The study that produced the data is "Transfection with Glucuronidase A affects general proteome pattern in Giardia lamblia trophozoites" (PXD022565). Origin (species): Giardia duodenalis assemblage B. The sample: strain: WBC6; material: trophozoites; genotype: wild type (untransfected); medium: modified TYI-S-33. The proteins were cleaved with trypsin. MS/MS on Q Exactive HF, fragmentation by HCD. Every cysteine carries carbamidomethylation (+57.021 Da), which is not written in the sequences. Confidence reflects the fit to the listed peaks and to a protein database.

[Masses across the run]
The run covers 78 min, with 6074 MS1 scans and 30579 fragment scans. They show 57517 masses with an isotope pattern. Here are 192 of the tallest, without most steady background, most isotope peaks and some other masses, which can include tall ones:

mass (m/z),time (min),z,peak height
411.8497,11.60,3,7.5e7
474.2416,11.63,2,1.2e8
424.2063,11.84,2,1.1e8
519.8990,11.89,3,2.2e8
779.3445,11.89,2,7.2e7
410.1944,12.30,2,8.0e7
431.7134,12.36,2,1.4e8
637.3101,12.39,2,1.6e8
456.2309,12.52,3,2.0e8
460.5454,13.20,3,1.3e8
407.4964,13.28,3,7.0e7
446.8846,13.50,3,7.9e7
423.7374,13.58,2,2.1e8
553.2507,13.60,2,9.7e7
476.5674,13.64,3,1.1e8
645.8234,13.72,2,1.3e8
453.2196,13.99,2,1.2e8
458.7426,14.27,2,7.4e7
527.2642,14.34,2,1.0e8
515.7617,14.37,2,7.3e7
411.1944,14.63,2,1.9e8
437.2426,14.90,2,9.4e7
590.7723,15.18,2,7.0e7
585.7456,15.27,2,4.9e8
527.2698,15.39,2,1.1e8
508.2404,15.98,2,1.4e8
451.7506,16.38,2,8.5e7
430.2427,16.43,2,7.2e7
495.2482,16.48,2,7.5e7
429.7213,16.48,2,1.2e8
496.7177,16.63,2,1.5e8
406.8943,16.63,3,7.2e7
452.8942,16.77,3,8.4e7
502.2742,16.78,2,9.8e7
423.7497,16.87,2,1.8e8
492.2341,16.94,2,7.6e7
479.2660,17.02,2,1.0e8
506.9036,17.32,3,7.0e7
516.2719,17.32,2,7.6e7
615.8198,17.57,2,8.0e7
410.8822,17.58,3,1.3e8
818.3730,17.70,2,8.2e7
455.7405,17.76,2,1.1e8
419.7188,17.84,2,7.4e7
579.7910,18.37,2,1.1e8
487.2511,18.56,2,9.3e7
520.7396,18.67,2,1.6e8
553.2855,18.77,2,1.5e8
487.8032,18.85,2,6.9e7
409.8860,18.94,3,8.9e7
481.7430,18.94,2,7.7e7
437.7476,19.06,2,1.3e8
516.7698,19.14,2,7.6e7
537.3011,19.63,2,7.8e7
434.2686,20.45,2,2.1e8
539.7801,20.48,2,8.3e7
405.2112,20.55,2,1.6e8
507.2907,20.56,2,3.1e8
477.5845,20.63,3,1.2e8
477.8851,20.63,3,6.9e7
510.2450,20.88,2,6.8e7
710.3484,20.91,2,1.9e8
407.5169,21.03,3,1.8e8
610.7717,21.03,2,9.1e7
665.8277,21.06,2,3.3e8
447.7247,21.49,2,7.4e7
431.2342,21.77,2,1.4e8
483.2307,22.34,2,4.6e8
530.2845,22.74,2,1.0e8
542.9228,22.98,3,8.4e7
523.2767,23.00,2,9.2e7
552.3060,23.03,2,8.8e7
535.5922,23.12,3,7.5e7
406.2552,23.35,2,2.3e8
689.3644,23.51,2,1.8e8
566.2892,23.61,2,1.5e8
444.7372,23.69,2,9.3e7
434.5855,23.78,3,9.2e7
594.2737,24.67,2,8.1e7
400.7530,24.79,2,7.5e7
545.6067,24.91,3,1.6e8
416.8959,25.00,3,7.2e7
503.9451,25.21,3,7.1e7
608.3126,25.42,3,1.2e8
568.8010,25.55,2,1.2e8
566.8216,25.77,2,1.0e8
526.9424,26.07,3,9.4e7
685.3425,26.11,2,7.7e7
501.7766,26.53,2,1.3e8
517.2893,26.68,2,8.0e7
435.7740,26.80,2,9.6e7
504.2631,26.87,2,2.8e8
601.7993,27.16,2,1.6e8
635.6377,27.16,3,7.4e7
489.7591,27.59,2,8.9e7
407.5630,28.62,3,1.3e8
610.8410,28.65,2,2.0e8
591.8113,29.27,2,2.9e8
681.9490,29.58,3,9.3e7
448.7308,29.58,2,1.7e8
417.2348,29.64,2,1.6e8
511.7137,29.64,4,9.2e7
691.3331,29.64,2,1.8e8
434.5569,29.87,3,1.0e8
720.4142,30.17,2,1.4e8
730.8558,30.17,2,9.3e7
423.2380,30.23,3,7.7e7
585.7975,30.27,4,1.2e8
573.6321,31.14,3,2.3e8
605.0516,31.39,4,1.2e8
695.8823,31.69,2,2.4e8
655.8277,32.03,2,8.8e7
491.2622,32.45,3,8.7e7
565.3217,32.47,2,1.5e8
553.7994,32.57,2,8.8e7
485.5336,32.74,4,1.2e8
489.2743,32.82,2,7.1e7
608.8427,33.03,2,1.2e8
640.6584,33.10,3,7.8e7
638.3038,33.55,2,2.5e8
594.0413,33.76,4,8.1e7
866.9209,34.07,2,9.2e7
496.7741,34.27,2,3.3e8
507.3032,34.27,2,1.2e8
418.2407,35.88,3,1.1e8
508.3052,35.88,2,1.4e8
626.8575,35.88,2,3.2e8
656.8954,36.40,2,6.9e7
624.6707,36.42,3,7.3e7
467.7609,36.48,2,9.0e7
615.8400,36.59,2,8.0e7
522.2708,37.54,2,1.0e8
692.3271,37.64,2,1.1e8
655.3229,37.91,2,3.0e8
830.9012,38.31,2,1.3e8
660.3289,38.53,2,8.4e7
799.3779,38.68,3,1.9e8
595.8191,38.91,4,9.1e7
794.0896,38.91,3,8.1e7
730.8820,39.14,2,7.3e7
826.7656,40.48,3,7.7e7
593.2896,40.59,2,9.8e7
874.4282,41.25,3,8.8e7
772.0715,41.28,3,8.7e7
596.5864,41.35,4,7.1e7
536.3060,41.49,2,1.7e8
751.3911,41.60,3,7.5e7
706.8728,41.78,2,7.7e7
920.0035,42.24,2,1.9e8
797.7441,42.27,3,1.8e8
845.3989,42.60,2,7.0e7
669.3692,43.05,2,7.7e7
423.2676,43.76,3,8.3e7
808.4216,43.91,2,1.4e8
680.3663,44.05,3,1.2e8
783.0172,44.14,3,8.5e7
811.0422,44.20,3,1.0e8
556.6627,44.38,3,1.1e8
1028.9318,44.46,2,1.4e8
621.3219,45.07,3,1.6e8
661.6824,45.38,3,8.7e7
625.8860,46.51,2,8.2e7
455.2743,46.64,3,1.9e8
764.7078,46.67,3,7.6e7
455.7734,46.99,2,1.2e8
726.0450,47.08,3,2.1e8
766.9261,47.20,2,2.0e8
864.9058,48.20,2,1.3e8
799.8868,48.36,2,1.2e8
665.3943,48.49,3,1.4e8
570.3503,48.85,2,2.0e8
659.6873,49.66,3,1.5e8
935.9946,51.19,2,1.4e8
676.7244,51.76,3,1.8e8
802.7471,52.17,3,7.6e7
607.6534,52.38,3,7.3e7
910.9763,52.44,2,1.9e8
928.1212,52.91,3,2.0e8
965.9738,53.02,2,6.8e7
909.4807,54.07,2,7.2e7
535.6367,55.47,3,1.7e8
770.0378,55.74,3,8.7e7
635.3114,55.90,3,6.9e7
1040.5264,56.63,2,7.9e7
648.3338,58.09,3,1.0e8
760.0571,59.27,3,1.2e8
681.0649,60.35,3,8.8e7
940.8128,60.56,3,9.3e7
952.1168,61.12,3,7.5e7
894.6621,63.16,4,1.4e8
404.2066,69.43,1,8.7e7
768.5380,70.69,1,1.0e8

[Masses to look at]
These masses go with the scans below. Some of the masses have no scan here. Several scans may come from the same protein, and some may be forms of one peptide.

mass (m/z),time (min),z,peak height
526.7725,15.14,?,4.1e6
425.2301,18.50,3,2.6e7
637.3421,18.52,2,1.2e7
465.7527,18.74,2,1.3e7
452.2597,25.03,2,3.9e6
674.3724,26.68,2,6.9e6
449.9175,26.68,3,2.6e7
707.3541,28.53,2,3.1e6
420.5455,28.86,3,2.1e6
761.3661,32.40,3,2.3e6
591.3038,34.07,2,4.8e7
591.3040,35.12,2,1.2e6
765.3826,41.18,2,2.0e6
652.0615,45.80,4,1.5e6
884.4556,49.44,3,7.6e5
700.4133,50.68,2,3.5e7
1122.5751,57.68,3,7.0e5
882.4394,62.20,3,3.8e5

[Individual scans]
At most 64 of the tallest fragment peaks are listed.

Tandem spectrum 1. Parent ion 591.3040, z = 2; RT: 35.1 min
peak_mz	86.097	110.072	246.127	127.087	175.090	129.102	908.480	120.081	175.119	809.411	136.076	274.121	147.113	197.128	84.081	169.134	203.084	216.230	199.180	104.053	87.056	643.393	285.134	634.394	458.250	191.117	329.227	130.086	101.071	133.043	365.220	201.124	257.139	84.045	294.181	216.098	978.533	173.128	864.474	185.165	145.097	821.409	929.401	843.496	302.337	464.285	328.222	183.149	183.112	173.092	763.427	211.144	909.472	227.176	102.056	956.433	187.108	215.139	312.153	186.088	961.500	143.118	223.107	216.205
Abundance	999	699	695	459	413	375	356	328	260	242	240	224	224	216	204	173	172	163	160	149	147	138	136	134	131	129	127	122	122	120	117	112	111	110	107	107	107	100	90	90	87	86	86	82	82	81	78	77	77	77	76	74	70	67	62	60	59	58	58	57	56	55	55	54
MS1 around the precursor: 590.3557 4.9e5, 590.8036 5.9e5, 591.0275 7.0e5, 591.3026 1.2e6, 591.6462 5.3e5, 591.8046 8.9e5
What each peak is: 147.113 y1 | 294.181 y2 | 365.220 y3 | 464.285 y4 | 634.394 y6 | 763.427 y7 | 864.474 y8 | 978.533 y9 | 203.084 b2 | 129.102 y1-H2O | 130.086 y1-NH3 | 961.500 y9-NH3 | 175.090 a2 | 84.045 E-H2O immonium | 84.081 K-NH3 immonium | 86.097 L/I immonium | 87.056 N immonium | 102.056 E immonium | 104.053 M immonium | 120.081 F immonium
Suggested sequence: AMNTEGIVAFK isolated at M+1 (0.90)

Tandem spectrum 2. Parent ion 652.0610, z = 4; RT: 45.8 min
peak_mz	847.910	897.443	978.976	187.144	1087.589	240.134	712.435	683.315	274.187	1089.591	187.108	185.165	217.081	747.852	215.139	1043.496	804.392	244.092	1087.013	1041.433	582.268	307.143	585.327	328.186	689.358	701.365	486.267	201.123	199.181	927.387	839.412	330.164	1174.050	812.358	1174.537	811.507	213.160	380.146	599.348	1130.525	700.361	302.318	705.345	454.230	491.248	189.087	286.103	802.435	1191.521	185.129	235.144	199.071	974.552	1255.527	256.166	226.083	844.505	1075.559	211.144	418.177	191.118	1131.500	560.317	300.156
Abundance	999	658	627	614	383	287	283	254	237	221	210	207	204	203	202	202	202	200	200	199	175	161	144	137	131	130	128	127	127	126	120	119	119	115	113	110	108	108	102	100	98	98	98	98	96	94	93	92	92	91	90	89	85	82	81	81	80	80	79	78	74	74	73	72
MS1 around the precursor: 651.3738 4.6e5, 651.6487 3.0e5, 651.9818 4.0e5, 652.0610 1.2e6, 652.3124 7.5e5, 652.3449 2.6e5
What each peak is: 705.345 y5 | 1191.521 y9 | 747.852 y11++ | 804.392 y12++ | 847.910 y13++ | 897.443 y14++ | 978.976 y15++ | 1043.496 y16++ | 1087.013 y17++ | 1130.525 y18++ | 1174.050 y19++ | 240.134 b3-H2O | 380.146 int(SEY)
Suggested sequence: ASVSSSEYVSLFRPEMEHYVMR isolated at M+1 (0.99)

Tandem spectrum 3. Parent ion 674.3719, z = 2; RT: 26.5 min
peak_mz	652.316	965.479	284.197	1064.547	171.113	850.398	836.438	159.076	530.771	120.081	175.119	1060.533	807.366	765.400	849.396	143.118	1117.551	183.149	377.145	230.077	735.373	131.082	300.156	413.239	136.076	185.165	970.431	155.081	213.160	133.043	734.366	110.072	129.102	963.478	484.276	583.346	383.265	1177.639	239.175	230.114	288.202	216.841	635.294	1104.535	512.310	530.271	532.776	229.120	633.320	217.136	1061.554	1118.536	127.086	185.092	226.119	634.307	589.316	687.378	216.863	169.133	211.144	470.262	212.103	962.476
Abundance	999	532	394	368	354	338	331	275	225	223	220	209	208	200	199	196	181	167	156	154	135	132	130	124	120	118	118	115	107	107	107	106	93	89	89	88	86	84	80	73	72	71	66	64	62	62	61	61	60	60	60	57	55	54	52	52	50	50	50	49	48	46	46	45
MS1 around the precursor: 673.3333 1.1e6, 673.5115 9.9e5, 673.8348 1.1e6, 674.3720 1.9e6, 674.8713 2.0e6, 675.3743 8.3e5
What each peak is: 175.119 y1 | 652.316 y5 | 765.400 y6 | 836.438 y7 | 965.479 y8 | 1064.547 y9 | 532.776 y9++ | 1177.639 y10 | 589.316 y10++ | 171.113 b2 | 284.197 b3 | 383.265 b4 | 512.310 b5 | 583.346 b6 | 634.307 y5-H2O | 635.294 y5-NH3 | 143.118 a2 | 183.149 int(LP-CO) | 185.165 int(VI-CO) | 211.144 int(LP) | 213.160 int(VI) | 229.120 int(VE) | 300.156 int(VEA) | 413.239 int(IVEA) | 110.072 H immonium
Suggested sequence: AVIVEALPHNER (0.99)
Likely co-fragmented peptide: SAAGPIDTSEELR, 2+, precursor 673.33. Ions: 159.076 b2 | 230.114 b3 | 288.202 y2 | 633.320 y5 | 734.366 y6 | 849.396 y7 | 962.476 y8

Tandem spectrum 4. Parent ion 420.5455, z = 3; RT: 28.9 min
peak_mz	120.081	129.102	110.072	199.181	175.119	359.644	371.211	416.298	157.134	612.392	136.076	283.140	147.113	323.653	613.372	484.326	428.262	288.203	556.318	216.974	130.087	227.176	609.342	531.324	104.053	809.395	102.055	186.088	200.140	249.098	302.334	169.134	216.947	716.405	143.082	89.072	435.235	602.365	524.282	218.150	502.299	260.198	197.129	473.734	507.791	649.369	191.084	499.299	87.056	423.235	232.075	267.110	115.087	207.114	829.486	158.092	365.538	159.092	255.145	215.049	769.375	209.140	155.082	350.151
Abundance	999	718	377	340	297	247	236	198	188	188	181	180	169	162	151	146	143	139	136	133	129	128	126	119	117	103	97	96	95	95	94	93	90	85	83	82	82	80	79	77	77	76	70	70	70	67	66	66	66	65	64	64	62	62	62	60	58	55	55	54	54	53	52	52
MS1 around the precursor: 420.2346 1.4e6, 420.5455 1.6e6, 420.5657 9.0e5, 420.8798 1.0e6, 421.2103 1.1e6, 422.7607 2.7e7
What each peak is: 175.119 y1 | 649.369 y5 | 809.395 y6 | 473.734 y7++ | 158.092 y1-NH3 | 157.134 a2 | 102.055 E immonium | 110.072 H immonium | 120.081 F immonium
Suggested sequence: ALEHCDLFVR (0.90)
Likely co-fragmented peptide: FPGQLNADLRK, 3+, precursor 420.23. Ions: 147.113 y1 | 416.298 y3 | 531.324 y4 | 602.365 y5 | 716.405 y6 | 829.486 y7

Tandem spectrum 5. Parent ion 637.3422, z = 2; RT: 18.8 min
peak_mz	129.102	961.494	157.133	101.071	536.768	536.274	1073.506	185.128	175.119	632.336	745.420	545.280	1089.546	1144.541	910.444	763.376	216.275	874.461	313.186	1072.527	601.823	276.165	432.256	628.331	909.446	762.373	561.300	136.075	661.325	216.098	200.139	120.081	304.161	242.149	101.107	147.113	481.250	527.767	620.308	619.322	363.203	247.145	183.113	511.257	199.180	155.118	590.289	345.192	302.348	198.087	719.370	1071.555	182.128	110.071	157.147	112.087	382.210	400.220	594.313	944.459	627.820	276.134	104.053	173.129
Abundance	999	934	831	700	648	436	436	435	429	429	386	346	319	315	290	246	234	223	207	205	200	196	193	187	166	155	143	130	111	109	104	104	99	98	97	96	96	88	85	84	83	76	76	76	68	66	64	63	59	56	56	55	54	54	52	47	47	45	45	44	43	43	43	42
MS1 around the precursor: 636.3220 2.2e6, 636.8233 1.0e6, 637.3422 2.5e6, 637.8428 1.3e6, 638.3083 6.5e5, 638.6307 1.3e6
What each peak is: 175.119 y1 | 304.161 y2 | 432.256 y3 | 561.300 y4 | 632.336 y5 | 745.420 y6 | 874.461 y7 | 961.494 y8 | 481.250 y8++ | 1089.546 y9 | 545.280 y9++ | 601.823 y10++ | 185.128 b2 | 313.186 b3 | 400.220 b4 | 944.459 y8-NH3 | 1072.527 y9-NH3 | 536.274 y9-H2O++ | 536.768 y9-NH3++ | 382.210 b4-H2O | 157.133 a2 | 628.331 precursor-H2O++ | 198.087 int(QS-H2O) | 216.098 int(QS) | 242.149 int(LQ) | 101.071 Q immonium | 101.107 K immonium | 112.087 R-NH3 immonium
Suggested sequence: ALQSELAEKER (0.99)
Likely co-fragmented peptide: KAYFTANAETR, 2+, precursor 636.32. Ions: 200.139 b2 | 276.165 y2 | 363.203 b3 | 590.289 y5 | 661.325 y6 | 762.373 y7 | 909.446 y8

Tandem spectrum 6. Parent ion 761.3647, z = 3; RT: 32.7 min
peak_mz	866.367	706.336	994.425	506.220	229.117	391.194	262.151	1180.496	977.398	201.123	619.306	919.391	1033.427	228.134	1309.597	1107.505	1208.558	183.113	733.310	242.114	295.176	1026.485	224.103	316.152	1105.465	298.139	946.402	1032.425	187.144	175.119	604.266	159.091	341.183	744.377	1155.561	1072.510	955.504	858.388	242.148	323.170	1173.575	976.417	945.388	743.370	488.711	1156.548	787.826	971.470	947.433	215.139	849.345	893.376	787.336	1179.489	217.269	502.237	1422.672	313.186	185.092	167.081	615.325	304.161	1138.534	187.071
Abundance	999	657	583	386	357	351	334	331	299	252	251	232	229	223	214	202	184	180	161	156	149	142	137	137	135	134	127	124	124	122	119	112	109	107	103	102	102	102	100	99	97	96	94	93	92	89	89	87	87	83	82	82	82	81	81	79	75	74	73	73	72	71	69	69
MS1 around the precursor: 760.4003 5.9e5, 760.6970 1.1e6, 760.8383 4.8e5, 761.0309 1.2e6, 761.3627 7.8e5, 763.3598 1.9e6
What each peak is: 175.119 y1 | 262.151 y2 | 391.194 y3 | 506.220 y4 | 619.306 y5 | 706.336 y6 | 866.367 y7 | 994.425 y8 | 1107.505 y9 | 1208.558 y10 | 1309.597 y11 | 1422.672 y12 | 947.433 y16++ | 1026.485 y18++ | 229.117 b2 | 316.152 b3 | 858.388 b8 | 971.470 b9 | 1072.510 b10 | 1173.575 b11 | 849.345 y7-NH3 | 976.417 y8-H2O | 977.398 y8-NH3 | 488.711 y8-H2O++ | 298.139 b3-H2O | 1155.561 b11-H2O | 1156.548 b11-NH3 | 201.123 a2 | 187.144 int(IT-CO) | 215.139 int(IT) | 242.148 int(LQ)
Suggested sequence: LDSANNDKITTLQCSLDESR isolated at M+2 (0.99)

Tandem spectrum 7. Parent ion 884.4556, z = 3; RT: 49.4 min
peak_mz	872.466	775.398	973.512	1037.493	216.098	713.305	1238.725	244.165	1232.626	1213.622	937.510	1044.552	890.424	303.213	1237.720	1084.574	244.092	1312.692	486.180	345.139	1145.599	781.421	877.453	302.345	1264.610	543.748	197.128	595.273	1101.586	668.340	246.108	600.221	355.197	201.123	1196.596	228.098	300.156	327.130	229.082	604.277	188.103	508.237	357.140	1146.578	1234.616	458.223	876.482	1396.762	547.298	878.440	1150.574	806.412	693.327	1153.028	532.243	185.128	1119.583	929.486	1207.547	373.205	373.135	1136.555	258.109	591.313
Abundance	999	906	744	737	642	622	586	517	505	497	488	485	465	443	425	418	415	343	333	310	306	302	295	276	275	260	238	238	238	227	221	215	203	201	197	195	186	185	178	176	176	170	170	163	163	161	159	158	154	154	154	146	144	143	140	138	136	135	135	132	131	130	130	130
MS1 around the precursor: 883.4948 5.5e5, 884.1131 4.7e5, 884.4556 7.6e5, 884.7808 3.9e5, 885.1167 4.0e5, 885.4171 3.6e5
What each peak is: 303.213 y2 | 668.340 y5 | 781.421 y6 | 937.510 y8 | 1084.574 y9 | 1213.622 y10 | 1312.692 y11 | 1136.555 y21++ | 185.128 b2 | 693.327 b8 | 806.412 b9 | 877.453 b10 | 1037.493 b11 | 1196.596 y10-NH3 | 1207.547 b13-H2O | 604.277 b13-H2O++ | 878.440 precursor-NH3+++ | 244.092 int(AGD) | 300.156 int(DLA)
Suggested sequence: LAGHAAGDLACSTLVEFGVLSYDKR isolated at M+1 (0.90)

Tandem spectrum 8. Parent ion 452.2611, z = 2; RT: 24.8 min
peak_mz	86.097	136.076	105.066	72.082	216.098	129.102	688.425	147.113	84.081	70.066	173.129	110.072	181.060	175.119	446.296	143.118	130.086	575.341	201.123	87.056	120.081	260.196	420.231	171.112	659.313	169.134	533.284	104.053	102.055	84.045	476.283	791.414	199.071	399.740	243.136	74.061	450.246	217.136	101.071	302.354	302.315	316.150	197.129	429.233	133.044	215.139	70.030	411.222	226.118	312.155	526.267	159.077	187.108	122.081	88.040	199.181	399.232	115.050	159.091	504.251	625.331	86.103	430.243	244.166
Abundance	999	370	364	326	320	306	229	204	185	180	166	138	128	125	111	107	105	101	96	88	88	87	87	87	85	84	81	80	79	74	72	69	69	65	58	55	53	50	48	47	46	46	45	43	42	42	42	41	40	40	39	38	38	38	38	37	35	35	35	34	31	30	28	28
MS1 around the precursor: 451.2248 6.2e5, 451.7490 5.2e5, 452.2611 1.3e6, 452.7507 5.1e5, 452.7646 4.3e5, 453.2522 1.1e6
What each peak is: 147.113 y1 | 260.196 y2 | 446.296 y4 | 575.341 y5 | 688.425 y6 | 216.098 b2 | 129.102 y1-H2O | 130.086 y1-NH3 | 215.139 y4-NH3++ | 399.740 y7-H2O++ | 199.071 b2-NH3 | 312.155 b3-NH3 | 316.150 int(ESV) | 429.233 int(IESV) | 72.082 V immonium | 84.045 E-H2O immonium | 84.081 K-NH3 immonium | 86.097 L/I immonium | 101.071 Q immonium | 102.055 E immonium
Suggested sequence: SQIESVLK (0.99)

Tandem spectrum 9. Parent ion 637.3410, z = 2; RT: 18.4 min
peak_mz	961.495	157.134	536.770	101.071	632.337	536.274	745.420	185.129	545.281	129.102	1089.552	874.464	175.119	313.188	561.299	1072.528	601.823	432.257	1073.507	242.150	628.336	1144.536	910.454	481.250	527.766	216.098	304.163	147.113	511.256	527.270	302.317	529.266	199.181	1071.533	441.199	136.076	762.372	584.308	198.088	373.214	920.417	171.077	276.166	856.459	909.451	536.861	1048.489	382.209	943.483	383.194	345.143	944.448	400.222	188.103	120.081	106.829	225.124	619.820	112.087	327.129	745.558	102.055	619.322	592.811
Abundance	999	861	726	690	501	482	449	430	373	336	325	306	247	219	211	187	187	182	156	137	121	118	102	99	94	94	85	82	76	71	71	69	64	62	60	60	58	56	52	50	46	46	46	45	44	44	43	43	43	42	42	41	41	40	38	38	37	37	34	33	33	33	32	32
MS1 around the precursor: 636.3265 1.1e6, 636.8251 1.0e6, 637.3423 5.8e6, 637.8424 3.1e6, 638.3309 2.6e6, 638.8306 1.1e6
The same precursor as scan 5 and at about the same time. Recurring here: that scan's y5, y6, y7, y8, y8++, y9, y9++ and y10++.
What each peak is: 175.119 y1 | 304.163 y2 | 432.257 y3 | 561.299 y4 | 632.337 y5 | 745.420 y6 | 373.214 y6++ | 874.464 y7 | 961.495 y8 | 481.250 y8++ | 1089.552 y9 | 545.281 y9++ | 601.823 y10++ | 185.129 b2 | 313.188 b3 | 400.222 b4 | 529.266 b5 | 856.459 y7-H2O | 943.483 y8-H2O | 1072.528 y9-NH3 | 536.274 y9-H2O++ | 536.770 y9-NH3++ | 382.209 b4-H2O | 383.194 b4-NH3 | 511.256 b5-H2O | 157.134 a2 | 628.336 precursor-H2O++ | 188.103 int(QS-CO) | 198.088 int(QS-H2O) | 216.098 int(QS) | 242.150 int(LQ) | 327.129 int(QSE-H2O) | 345.143 int(QSE) | 101.071 Q immonium | 102.055 E immonium | 112.087 R-NH3 immonium
Suggested sequence: ALQSELAEKER (0.99)

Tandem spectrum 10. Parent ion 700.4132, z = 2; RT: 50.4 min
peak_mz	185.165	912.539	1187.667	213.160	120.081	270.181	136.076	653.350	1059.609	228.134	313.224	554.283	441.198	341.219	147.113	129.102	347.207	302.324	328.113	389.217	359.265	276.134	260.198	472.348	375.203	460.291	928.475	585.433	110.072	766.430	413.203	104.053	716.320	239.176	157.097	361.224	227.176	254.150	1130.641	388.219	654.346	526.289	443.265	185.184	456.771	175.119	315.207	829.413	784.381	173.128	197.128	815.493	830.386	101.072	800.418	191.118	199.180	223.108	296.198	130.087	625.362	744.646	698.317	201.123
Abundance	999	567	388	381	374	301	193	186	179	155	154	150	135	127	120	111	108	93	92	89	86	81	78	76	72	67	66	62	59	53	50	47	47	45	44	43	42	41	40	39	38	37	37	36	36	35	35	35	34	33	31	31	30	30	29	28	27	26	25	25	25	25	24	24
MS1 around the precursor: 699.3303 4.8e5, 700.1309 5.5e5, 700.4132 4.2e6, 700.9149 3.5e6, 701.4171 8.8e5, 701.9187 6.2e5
What each peak is: 147.113 y1 | 260.198 y2 | 359.265 y3 | 472.348 y4 | 585.433 y5 | 815.493 y7 | 912.539 y8 | 456.771 y8++ | 1059.609 y9 | 1130.641 y10 | 1187.667 y11 | 213.160 b2 | 270.181 b3 | 341.219 b4 | 928.475 b9 | 129.102 y1-H2O | 130.087 y1-NH3 | 185.165 a2 | 313.224 a4 | 157.097 int(VG) | 199.180 int(II-CO) | 227.176 int(II) | 228.134 int(VGA) | 276.134 int(GAF) | 328.113 int(PDD) | 375.203 int(VGAF) | 441.198 int(PDDI) | 554.283 int(PDDII) | 653.350 int(PDDIIV) | 120.081 F immonium
Suggested sequence: IVGAFPDDIIVLK (0.99)

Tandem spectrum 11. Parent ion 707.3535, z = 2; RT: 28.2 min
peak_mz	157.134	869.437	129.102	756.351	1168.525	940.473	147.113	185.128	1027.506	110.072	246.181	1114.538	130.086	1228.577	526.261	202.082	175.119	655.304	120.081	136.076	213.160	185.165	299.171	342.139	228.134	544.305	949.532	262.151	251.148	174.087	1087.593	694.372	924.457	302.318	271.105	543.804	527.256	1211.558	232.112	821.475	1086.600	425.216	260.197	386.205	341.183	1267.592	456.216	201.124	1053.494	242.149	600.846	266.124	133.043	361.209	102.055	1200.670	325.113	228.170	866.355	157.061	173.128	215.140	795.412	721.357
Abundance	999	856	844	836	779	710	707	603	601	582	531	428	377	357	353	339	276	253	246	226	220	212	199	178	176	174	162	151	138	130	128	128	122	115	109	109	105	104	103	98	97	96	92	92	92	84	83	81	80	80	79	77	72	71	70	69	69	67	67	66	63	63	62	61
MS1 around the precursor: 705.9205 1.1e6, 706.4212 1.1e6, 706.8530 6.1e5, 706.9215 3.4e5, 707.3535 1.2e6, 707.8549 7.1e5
What each peak is: 147.113 y1 | 246.181 y2 | 361.209 y3 | 694.372 b5 | 795.412 b6 | 924.457 b7 | 1053.494 b8 | 527.256 b8++ | 1168.525 b9 | 1267.592 b10 | 129.102 y1-H2O | 130.086 y1-NH3 | 228.170 y2-H2O | 102.055 E immonium | 120.081 F immonium | 136.076 Y immonium
Suggested sequence: RFNYLTEEDVK (0.95)

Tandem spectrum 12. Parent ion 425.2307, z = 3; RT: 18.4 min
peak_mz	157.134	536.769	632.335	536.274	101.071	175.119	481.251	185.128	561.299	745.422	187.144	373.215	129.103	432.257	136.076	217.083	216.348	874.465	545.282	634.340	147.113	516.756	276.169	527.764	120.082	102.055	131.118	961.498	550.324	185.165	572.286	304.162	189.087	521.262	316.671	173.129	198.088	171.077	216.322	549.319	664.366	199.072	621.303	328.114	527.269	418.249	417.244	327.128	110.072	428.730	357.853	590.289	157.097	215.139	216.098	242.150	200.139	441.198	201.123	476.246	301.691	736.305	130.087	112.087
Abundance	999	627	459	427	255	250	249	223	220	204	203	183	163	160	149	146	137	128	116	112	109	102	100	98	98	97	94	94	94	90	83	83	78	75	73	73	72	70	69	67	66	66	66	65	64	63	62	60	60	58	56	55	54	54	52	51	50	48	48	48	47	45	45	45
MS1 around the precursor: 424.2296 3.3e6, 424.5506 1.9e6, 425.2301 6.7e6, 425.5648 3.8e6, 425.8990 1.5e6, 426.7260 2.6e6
Same neutral mass as scan 5, in a different charge state and at about the same time. Recurring here: that scan's y3, y4, y5, y6, y7, y8, y8++ and y9++.
What each peak is: 175.119 y1 | 304.162 y2 | 432.257 y3 | 561.299 y4 | 632.335 y5 | 316.671 y5++ | 745.422 y6 | 373.215 y6++ | 874.465 y7 | 961.498 y8 | 481.251 y8++ | 545.282 y9++ | 185.128 b2 | 428.730 y7-H2O++ | 536.274 y9-H2O++ | 536.769 y9-NH3++ | 157.134 a2 | 189.087 int(SE-CO) | 198.088 int(QS-H2O) | 199.072 int(SE-H2O) | 216.098 int(QS) | 217.083 int(SE) | 242.150 int(LQ) | 101.071 Q immonium | 102.055 E immonium | 112.087 R-NH3 immonium
Suggested sequence: ALQSELAEKER (0.99)

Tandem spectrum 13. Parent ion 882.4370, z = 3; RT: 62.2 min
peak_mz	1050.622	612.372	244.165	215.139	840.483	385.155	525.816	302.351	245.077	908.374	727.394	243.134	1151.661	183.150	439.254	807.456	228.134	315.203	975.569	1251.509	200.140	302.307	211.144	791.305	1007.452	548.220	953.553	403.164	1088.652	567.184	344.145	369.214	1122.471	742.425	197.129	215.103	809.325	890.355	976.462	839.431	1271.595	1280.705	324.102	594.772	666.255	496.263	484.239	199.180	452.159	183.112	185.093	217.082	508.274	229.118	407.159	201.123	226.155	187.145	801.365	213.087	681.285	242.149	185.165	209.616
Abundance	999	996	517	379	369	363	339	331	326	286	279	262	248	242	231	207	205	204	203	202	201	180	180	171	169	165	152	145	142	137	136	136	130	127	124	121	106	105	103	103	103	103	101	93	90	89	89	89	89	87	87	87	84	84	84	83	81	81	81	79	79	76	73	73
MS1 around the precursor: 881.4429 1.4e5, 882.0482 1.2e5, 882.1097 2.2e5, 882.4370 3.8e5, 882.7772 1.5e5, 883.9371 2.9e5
What each peak is: 244.165 y2 | 315.203 y3 | 612.372 y6 | 727.394 y7 | 840.483 y8 | 953.553 y9 | 1050.622 y10 | 525.816 y10++ | 1151.661 y11 | 1280.705 y12 | 243.134 b2 | 403.164 b3 | 809.325 b6 | 908.374 b7 | 1007.452 b8 | 1122.471 b9 | 1251.509 b10 | 226.155 y2-H2O | 385.155 b3-H2O | 548.220 b4-H2O | 791.305 b6-H2O | 890.355 b7-H2O | 215.139 a2 | 183.112 int(SL-H2O) | 183.150 int(PL-CO) | 185.093 int(PS) | 201.123 int(SL) | 211.144 int(PL) | 213.087 int(DP) | 215.103 int(DV) | 217.082 int(DE-CO) | 229.118 int(LD) | 245.077 int(DE) | 324.102 int(CY) | 344.145 int(VDE) | 369.214 int(PSLA) | 439.254 int(PLLD) | 452.159 int(CYQ) | 567.184 int(CYQD)
Suggested sequence: EICYQDVVDELETPLLDPSLAPK isolated at M+1 (0.99)

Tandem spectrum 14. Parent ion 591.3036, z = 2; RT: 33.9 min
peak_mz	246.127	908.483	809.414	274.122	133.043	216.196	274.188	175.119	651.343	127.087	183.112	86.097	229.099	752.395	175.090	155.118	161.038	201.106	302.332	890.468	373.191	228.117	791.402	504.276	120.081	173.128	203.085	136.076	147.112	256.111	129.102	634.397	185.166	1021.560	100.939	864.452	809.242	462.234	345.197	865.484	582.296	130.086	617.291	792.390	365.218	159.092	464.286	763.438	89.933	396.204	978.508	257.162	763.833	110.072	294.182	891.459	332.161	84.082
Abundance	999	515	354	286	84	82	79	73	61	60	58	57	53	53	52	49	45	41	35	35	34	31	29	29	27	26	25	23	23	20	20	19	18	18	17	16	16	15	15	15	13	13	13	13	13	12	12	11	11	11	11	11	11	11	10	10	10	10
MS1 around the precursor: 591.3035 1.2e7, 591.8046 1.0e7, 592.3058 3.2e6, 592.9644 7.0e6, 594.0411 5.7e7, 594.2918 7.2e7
What each peak is: 175.119 y1 | 274.188 y2 | 504.276 y4 | 651.343 y5 | 752.395 y6 | 809.414 y7 | 908.483 y8 | 1021.560 y9 | 274.122 b2 | 373.191 b3 | 257.162 y2-NH3 | 791.402 y7-H2O | 792.390 y7-NH3 | 396.204 y7-H2O++ | 890.468 y8-H2O | 891.459 y8-NH3 | 256.111 b2-H2O | 133.043 a1 | 246.127 a2 | 345.197 a3 | 582.296 precursor-H2O++ | 86.097 L/I immonium | 120.081 F immonium
Suggested sequence: CIVGTFTEVR (0.99)

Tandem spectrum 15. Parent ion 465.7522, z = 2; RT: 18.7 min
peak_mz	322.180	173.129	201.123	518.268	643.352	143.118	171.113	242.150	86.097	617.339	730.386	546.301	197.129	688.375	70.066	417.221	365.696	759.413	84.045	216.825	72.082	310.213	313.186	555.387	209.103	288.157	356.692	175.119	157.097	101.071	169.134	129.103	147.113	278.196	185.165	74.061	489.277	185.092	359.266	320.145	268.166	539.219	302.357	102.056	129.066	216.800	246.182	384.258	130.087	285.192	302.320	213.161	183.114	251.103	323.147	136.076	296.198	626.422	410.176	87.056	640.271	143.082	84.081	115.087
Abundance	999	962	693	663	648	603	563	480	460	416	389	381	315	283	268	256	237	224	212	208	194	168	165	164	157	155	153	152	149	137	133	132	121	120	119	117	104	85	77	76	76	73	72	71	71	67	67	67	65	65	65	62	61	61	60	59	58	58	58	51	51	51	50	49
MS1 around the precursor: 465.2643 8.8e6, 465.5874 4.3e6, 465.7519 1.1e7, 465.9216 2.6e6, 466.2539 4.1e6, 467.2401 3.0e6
What each peak is: 175.119 y1 | 489.277 y4 | 546.301 y5 | 643.352 y6 | 322.180 y6++ | 730.386 y7 | 365.696 y7++ | 201.123 b2 | 288.157 b3 | 356.692 y7-H2O++ | 183.114 b2-H2O | 173.129 a2 | 157.097 int(SP-CO) | 185.092 int(SP) | 70.066 P immonium | 86.097 L/I immonium | 87.056 N immonium
Suggested sequence: SLSPGSNLR (0.99)
Likely co-fragmented peptide: GLAAVTGNAR, 2+, precursor 465.26. Ions: 171.113 b2 | 242.150 b3 | 313.186 b4 | 417.221 y4 | 518.268 y5 | 617.339 y6 | 688.375 y7 | 759.413 y8

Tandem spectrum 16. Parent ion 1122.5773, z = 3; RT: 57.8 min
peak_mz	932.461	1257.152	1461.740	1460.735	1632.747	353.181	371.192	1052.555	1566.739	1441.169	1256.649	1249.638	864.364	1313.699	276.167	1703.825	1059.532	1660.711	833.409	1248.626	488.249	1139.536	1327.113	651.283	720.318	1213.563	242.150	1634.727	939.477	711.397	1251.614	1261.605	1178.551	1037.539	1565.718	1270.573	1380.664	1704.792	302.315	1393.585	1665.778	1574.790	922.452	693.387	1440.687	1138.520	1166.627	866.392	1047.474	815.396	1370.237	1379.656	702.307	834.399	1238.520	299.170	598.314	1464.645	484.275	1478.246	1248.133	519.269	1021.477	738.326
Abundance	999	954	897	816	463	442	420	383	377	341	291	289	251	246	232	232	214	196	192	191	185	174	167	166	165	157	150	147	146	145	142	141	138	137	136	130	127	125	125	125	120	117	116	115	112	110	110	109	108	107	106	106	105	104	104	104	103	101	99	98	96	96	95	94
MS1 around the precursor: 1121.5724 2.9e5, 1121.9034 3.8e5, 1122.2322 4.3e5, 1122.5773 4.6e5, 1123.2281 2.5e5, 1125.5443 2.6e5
What each peak is: no ion series assigned
Suggested sequence: no reliable match

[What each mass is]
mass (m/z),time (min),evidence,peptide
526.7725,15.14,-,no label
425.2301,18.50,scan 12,ALQSELAEKER
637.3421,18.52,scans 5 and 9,ALQSELAEKER
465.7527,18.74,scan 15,SLSPGSNLR
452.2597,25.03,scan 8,SQIESVLK
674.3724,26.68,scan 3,AVIVEALPHNER
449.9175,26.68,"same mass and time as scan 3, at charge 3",AVIVEALPHNER
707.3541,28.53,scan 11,RFNYLTEEDVK
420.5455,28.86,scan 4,ALEHCDLFVR
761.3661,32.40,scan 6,LDSANNDKITTLQCSLDESR isolated at M+2
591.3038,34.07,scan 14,CIVGTFTEVR
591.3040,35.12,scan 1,AMNTEGIVAFK isolated at M+1
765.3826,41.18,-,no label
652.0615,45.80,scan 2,ASVSSSEYVSLFRPEMEHYVMR isolated at M+1
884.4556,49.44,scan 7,LAGHAAGDLACSTLVEFGVLSYDKR isolated at M+1
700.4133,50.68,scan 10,IVGAFPDDIIVLK
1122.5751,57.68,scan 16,no label
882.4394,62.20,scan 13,EICYQDVVDELETPLLDPSLAPK isolated at M+1